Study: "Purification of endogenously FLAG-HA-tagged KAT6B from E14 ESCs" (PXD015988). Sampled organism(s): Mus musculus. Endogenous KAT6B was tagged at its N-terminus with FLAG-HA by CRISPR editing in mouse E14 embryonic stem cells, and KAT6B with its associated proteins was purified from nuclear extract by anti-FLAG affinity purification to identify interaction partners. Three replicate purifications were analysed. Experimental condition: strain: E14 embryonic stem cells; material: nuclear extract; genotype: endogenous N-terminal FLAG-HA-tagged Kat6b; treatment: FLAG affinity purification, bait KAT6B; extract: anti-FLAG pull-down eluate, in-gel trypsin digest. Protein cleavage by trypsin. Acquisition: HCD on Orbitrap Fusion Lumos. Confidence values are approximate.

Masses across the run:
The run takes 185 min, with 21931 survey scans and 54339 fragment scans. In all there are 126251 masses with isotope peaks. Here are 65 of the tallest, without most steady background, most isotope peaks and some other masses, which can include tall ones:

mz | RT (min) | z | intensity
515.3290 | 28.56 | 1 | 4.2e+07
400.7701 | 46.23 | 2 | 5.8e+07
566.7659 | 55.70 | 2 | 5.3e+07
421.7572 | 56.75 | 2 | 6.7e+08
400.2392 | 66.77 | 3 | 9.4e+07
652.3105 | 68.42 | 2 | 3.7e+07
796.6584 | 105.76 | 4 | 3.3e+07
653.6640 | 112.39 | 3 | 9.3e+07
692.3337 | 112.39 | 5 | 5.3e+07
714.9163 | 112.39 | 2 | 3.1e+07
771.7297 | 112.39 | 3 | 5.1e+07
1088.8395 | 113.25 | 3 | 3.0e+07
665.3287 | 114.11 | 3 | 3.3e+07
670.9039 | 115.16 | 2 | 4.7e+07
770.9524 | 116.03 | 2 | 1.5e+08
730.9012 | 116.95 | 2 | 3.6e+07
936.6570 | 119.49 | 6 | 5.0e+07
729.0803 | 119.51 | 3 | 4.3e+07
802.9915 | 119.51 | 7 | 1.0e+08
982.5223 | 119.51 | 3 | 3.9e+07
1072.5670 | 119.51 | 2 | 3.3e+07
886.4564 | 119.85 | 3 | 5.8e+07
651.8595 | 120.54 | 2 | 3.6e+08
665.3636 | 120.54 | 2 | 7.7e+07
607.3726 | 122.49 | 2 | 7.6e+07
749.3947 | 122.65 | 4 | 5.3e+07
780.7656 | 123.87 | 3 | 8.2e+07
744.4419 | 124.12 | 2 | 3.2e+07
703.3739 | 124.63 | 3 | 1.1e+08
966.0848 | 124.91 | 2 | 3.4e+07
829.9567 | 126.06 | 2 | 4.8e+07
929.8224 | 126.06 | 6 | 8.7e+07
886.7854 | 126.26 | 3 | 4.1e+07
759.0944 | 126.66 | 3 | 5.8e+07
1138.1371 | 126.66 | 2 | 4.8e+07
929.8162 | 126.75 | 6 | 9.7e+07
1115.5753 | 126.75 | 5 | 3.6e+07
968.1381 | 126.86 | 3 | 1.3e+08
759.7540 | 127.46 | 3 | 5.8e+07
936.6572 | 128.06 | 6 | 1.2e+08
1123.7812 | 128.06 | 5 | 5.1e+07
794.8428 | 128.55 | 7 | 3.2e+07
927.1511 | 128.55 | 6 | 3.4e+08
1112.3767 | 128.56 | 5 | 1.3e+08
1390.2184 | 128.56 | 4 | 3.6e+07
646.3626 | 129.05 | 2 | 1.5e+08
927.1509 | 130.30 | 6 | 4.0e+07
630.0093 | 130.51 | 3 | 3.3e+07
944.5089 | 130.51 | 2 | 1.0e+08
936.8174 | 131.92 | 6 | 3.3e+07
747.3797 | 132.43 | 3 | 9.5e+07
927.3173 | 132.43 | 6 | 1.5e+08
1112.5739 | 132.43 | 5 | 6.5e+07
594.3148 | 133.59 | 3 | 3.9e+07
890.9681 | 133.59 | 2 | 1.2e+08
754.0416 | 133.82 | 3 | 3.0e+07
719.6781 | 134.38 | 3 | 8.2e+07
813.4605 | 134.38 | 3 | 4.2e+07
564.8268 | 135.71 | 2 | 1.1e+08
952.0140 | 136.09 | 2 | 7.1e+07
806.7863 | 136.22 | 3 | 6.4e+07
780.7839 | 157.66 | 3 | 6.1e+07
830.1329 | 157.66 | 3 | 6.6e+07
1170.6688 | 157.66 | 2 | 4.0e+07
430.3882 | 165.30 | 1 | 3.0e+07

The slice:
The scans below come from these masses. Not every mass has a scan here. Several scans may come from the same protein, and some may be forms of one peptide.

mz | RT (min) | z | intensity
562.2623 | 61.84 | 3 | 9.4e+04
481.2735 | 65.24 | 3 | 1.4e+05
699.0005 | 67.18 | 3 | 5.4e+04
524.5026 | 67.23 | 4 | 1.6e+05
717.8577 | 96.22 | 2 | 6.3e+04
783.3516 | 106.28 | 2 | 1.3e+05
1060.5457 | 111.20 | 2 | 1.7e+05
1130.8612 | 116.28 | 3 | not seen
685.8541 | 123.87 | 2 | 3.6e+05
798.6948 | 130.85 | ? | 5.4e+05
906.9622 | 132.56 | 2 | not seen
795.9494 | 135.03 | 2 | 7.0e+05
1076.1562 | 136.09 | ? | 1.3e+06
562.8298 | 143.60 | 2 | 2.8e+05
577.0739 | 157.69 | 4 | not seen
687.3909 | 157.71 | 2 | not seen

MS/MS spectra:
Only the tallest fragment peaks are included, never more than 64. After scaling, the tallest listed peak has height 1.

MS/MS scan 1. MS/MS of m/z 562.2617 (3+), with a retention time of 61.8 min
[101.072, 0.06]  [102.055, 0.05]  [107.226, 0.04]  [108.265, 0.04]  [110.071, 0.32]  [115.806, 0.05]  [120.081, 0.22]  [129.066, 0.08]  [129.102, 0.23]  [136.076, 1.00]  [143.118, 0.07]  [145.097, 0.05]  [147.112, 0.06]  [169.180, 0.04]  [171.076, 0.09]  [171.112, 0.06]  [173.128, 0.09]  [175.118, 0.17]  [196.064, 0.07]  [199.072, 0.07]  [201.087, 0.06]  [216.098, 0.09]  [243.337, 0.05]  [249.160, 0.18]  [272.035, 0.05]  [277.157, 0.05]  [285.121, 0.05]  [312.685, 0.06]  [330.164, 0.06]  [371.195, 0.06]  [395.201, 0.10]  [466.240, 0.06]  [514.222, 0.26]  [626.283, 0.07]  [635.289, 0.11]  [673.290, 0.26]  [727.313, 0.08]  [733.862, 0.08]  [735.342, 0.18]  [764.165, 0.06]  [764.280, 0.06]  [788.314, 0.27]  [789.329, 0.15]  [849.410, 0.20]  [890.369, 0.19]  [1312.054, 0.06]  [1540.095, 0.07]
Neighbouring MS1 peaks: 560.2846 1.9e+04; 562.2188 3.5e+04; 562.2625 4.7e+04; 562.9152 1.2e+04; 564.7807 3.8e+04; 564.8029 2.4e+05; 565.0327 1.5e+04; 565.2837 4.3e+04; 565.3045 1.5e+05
Best hit: TNSIELHYC[Carbamidomethyl]TGAYR
Conf.: 99%
Protein: Integrator complex subunit 13 (IntS13, Q8QZV7)
Peak labels:
- y1, 175.118
- y4, 466.240
- y6, 727.313
- y7, 890.369
- y8^2, 514.222
- y10^2, 635.289
- y12^2, 735.342
- b2, 216.098
- y10-18^2, 626.283
- b2-17, 199.072
- b3-18, 285.121
- internal-GA-28, 101.072
- internal-GA, 129.066
- internal-SIE, 330.164
- immonium E, 102.055
- immonium H, 110.071
- immonium Y, 136.076

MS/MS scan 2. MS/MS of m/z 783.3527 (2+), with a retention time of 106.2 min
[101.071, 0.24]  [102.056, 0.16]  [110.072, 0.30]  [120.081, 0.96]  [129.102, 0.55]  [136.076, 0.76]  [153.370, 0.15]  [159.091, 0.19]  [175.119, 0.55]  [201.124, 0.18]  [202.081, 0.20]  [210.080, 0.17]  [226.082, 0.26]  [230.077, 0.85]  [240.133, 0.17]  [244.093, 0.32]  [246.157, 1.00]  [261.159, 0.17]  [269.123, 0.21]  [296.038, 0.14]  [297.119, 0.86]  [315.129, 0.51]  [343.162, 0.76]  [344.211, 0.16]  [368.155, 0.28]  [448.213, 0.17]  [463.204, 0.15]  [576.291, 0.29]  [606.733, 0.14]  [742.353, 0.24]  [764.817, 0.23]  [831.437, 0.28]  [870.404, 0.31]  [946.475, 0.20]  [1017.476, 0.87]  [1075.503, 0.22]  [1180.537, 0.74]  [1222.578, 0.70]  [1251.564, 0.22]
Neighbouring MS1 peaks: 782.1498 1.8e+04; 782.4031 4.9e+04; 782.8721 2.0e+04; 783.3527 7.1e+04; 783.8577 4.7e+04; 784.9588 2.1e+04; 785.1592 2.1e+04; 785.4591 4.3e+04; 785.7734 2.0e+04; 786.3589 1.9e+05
Best hit: ENAAYFQFFSDAR
Conf.: 99%
Protein: Microtubule-actin cross-linking factor 1, isoforms 1/2/3/4 (Macf1, Q9QXZ0)
Peak labels:
- y1, 175.119
- y2, 246.157
- y4, 448.213
- y6, 742.353
- y7, 870.404
- y8, 1017.476
- y9, 1180.537
- y10, 1251.564
- b2, 244.093
- b3, 315.129
- b2-18, 226.082
- b3-18, 297.119
- b4-18, 368.155
- a1, 102.056
- immonium Q, 101.071
- immonium F, 120.081
- immonium Y, 136.076

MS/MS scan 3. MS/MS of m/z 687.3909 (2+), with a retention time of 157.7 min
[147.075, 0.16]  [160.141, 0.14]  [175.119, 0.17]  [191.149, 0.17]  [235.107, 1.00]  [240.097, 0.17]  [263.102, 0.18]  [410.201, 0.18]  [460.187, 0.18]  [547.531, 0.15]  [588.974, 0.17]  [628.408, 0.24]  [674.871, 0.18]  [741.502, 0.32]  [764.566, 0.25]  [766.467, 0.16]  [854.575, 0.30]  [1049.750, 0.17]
Best hit: DFEQLINIILR
Conf.: 99%
Protein: RNA polymerase I-specific transcription initiation factor RRN3 (Rrn3, B2RS91)
Peak labels:
- y1, 175.119
- y5, 628.408
- y6, 741.502
- y7, 854.575
- b2, 263.102
- a2, 235.107

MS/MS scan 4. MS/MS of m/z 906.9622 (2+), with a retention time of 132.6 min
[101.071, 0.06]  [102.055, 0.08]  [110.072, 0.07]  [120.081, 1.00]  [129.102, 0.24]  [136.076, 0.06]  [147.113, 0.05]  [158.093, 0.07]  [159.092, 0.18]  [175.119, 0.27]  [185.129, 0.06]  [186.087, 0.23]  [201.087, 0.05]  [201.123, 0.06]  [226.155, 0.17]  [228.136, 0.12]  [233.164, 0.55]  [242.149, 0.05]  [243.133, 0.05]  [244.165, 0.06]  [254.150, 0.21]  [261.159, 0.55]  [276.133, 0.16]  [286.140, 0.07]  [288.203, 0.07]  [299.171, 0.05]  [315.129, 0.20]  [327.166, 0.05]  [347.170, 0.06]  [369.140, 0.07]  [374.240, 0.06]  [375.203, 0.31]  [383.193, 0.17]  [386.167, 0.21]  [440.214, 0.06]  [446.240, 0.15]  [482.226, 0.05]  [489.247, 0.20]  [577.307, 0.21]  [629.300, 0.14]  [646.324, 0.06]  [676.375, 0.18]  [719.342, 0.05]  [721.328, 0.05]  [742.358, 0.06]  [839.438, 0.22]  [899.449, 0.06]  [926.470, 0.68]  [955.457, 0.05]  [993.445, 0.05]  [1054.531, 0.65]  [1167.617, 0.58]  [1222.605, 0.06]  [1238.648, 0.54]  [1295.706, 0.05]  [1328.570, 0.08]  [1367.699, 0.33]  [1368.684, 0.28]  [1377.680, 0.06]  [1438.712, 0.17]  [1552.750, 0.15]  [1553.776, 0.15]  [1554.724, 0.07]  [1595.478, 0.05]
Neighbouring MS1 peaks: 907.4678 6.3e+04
Best hit: no confident match

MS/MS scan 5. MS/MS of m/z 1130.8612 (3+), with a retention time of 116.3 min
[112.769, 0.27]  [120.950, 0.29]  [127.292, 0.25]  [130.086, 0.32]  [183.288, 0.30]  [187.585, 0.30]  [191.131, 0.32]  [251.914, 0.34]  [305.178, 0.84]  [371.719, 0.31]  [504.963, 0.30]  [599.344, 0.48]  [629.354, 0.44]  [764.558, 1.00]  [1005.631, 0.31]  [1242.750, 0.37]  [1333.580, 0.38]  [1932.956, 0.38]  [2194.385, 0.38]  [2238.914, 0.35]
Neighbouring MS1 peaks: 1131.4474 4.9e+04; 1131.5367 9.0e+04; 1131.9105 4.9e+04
Best hit: ATAELIWLNGKEEEELAC[Carbamidomethyl]DWSDSNPNISAK
Conf.: 60%
Protein: Microtubule-actin cross-linking factor 1, isoforms 1/2/3/4 (Macf1, Q9QXZ0), if the peptide is right
Peak labels:
- y3, 305.178
- y6, 629.354
- y12, 1333.580
- b6, 599.344
- y1-17, 130.086

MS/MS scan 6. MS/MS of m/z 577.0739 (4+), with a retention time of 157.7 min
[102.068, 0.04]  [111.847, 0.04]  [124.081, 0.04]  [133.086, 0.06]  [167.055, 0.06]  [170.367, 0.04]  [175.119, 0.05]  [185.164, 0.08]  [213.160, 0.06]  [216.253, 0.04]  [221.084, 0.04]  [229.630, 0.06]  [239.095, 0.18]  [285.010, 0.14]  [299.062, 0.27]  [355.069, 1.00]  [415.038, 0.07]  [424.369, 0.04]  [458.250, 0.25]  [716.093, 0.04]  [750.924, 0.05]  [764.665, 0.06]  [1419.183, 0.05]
Best hit: LVLDTVNEVSHALLELVPWR at M+2
Conf.: 35%
Protein: Microtubule-actin cross-linking factor 1, isoforms 1/2/3/4 (Macf1, Q9QXZ0), if the peptide is right
Peak labels:
- y1, 175.119
- y3, 458.250
- y3^2, 229.630
- b2, 213.160
- a2, 185.164

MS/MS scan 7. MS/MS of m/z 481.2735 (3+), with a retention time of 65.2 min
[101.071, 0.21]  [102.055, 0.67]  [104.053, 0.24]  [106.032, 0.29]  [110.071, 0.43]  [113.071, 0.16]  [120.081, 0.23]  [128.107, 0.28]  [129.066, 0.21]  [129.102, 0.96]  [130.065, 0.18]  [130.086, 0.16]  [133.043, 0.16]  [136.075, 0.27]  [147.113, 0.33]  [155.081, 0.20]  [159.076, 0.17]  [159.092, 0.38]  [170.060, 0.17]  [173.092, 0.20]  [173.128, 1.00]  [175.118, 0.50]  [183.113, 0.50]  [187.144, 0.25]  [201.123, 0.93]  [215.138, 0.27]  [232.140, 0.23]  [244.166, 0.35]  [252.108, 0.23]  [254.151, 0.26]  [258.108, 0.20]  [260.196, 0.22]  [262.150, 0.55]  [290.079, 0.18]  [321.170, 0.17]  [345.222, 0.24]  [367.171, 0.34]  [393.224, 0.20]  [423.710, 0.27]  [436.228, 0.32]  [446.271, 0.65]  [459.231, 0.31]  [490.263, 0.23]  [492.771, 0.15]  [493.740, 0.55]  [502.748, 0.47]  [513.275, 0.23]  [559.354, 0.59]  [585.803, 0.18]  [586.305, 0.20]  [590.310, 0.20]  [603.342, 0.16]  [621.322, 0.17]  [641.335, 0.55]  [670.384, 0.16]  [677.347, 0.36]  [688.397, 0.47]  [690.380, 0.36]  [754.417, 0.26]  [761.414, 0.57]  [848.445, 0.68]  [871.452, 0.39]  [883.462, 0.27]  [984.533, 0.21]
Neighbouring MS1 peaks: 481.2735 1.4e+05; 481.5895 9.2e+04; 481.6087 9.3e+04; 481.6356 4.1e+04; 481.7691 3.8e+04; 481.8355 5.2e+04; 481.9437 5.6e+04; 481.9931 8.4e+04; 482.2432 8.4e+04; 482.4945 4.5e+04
Best hit: VRQEQLELTLGR
Conf.: 99%
Protein: Microtubule-actin cross-linking factor 1, isoforms 1/2/3/4 (Macf1, Q9QXZ0)
Peak labels:
- y1, 175.118
- y2, 232.140
- y3, 345.222
- y4, 446.271
- y5, 559.354
- y6, 688.397
- b4, 513.275
- b5, 641.335
- b5^2, 321.170
- b6, 754.417
- b7, 883.462
- y6-18, 670.384
- b8-17^2, 490.263
- immonium Q, 101.071
- immonium E, 102.055

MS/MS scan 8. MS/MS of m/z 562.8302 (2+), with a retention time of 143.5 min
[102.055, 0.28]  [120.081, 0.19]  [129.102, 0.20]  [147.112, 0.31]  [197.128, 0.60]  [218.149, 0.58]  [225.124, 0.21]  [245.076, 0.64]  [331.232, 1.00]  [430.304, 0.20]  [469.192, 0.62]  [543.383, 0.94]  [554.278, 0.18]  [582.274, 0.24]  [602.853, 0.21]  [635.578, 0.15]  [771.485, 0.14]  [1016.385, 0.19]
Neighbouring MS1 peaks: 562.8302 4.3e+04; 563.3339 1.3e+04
Best hit: [Gln->pyro-Glu]-QLEDILVLAK
Conf.: 99%
Protein: Microtubule-actin cross-linking factor 1, isoforms 1/2/3/4 (Macf1, Q9QXZ0)
Peak labels:
- y1, 147.112
- y2, 218.149
- y3, 331.232
- y4, 430.304
- y5, 543.383
- y7, 771.485
- b2, 225.124
- b4, 469.192
- b5, 582.274
- y1-18, 129.102
- a2, 197.128
- a5, 554.278
- internal-ED, 245.076
- immonium E, 102.055

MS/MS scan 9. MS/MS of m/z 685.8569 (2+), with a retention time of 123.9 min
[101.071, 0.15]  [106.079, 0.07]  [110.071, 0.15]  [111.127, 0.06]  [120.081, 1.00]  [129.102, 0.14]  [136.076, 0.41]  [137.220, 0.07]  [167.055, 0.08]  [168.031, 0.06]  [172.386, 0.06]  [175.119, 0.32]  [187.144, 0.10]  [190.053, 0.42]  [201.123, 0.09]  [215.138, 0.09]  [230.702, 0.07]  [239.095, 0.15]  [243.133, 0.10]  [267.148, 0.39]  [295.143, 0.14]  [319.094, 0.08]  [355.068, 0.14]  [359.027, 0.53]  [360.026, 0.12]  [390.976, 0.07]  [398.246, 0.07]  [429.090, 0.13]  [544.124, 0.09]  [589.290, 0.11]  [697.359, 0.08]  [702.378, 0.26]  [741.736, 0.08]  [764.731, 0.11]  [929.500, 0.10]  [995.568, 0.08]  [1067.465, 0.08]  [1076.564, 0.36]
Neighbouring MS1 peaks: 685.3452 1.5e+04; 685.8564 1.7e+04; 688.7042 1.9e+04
Best hit: FFFNLLEGEVR
Conf.: 99%
Protein: SMC5-SMC6 complex localization factor protein 1 (Slf1, Q8R3P9)
Peak labels:
- y1, 175.119
- y5, 589.290
- y6, 702.378
- y8, 929.500
- y9, 1076.564
- b2, 295.143
- a2, 267.148
- internal-LE-28, 215.138
- internal-LE, 243.133
- immonium F, 120.081

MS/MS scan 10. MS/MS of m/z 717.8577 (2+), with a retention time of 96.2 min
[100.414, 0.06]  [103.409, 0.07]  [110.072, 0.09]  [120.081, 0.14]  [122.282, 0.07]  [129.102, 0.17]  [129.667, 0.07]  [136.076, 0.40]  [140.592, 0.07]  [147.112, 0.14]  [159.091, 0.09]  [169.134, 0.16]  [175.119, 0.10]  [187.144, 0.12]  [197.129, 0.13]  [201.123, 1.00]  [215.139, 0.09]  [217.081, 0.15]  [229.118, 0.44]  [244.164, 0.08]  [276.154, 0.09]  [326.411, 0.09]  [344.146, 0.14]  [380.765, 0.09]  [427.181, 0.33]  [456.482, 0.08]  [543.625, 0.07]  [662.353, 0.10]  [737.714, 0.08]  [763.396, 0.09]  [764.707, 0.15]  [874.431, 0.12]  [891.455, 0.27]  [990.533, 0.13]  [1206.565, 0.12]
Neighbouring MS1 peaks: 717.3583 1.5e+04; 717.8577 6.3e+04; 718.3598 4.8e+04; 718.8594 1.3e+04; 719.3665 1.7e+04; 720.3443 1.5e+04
Best hit: DLDTVQTWSLEK
Conf.: 99%
Protein: Microtubule-actin cross-linking factor 1, isoforms 1/2/3/4 (Macf1, Q9QXZ0)
Peak labels:
- y1, 147.112
- y2, 276.154
- y5, 662.353
- y6, 763.396
- y7, 891.455
- y8, 990.533
- b2, 229.118
- b3, 344.146
- y1-18, 129.102
- y7-17, 874.431
- b4-18, 427.181
- a2, 201.123
- internal-DT, 217.081
- immonium W, 159.091

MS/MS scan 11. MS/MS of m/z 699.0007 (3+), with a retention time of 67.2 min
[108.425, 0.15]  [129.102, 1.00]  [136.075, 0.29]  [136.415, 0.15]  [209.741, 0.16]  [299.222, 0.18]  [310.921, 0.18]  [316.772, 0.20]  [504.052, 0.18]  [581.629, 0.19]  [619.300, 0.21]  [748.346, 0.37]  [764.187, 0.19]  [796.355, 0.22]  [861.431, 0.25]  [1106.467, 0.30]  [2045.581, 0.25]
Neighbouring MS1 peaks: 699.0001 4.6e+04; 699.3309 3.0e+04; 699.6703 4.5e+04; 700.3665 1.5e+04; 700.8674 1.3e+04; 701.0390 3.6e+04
Best hit: DAYRPTTDADKIEDEVTR
Conf.: 90%
Protein: Microtubule-actin cross-linking factor 1, isoforms 1/2/3/4 (Macf1, Q9QXZ0)
Peak labels:
- y5, 619.300
- y6, 748.346
- y7, 861.431
- b10, 1106.467
- b14^2, 796.355
- immonium Y, 136.075

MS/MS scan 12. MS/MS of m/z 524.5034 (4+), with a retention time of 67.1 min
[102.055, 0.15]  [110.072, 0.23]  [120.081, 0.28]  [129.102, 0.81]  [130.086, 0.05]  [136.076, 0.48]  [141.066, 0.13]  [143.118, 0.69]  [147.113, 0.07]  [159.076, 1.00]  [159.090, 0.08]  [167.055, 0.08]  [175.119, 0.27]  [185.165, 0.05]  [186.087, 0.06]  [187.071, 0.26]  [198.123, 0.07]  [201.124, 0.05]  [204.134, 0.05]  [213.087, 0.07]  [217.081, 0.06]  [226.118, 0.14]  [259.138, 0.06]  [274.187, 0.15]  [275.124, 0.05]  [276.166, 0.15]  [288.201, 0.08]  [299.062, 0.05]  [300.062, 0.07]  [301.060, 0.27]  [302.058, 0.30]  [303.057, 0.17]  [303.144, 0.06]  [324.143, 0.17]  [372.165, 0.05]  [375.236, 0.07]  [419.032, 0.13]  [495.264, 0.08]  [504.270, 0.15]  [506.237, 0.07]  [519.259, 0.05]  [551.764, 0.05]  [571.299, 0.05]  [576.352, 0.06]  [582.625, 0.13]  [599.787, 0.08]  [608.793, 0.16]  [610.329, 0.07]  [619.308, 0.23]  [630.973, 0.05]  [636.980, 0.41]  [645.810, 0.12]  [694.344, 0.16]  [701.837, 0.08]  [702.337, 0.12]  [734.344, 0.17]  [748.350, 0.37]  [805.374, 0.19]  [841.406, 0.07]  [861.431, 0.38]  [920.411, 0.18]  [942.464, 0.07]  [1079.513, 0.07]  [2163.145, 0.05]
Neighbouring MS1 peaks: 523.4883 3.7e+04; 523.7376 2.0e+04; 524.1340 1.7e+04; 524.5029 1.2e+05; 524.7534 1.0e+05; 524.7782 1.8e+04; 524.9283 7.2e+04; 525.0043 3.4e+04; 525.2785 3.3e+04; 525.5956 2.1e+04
The same neutral mass as scan 11, in a different charge state and at about the same time. Recurring here: that scan's y5, y6 and y7.
Best hit: DAYRPTTDADKIEDEVTR
Conf.: 99%
Protein: Microtubule-actin cross-linking factor 1, isoforms 1/2/3/4 (Macf1, Q9QXZ0)
Peak labels:
- y1, 175.119
- y2, 276.166
- y3, 375.236
- y4, 504.270
- y5, 619.308
- y6, 748.350
- y7, 861.431
- y8^2, 495.264
- y11^2, 645.810
- y15^3, 582.625
- y16^3, 636.980
- b2, 187.071
- b4, 506.237
- b7, 805.374
- b8, 920.411
- y2-17, 259.138
- a2, 159.076
- internal-VT, 201.124
- internal-TD, 217.081
- immonium E, 102.055
- immonium Y, 136.076

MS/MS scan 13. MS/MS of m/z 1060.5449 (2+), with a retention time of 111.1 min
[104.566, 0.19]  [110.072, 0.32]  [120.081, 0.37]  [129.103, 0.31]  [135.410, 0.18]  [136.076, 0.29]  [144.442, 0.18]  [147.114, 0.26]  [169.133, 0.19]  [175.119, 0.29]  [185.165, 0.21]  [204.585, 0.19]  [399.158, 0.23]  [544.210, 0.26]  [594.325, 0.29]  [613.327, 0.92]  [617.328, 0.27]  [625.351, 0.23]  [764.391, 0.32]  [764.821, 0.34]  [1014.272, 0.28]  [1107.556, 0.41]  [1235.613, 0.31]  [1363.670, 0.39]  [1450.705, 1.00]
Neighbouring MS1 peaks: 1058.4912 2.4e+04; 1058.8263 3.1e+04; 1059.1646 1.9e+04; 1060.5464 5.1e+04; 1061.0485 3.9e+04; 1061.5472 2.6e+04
Best hit: VLSEQLSQQTELFAEIER
Conf.: 90%
Protein: Microtubule-actin cross-linking factor 1, isoforms 1/2/3/4 (Macf1, Q9QXZ0)
Peak labels:
- y1, 175.119
- y5, 617.328
- y6, 764.391
- y9, 1107.556
- y10, 1235.613
- y11, 1363.670
- y12, 1450.705
- a2, 185.165
- immonium F, 120.081

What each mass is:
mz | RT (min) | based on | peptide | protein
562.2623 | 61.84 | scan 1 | TNSIELHYC[Carbamidomethyl]TGAYR | IntS13
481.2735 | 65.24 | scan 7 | VRQEQLELTLGR | Macf1
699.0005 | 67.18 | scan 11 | DAYRPTTDADKIEDEVTR | Macf1
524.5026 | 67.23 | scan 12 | DAYRPTTDADKIEDEVTR | Macf1
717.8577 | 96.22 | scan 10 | DLDTVQTWSLEK | Macf1
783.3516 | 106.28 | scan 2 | ENAAYFQFFSDAR | Macf1
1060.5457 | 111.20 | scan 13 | VLSEQLSQQTELFAEIER | Macf1
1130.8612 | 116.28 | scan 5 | ATAELIWLNGKEEEELAC[Carbamidomethyl]DWSDSNPNISAK (uncertain) | Macf1, if the peptide is right
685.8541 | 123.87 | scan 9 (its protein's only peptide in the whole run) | FFFNLLEGEVR | Slf1 (rests on one peptide)
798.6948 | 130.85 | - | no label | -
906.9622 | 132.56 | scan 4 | no label | -
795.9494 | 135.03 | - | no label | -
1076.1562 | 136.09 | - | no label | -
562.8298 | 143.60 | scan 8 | [Gln->pyro-Glu]-QLEDILVLAK | Macf1
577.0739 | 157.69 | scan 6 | LVLDTVNEVSHALLELVPWR at M+2 (only a guess) | Macf1, if the peptide is right
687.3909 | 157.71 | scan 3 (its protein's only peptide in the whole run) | DFEQLINIILR | Rrn3 (rests on one peptide)

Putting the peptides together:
- Scans 2, 7, 8, 10, 11, 12 and 13: 6 peptides of Microtubule-actin cross-linking factor 1, isoforms 1/2/3/4 (Macf1, Q9QXZ0). These scans cover residues 784-796, 966-977, 1311-1328, 5182-5193, 5406-5415 and 7071-7088 of its 7354 residues. Scans 5 and 6 may belong here too.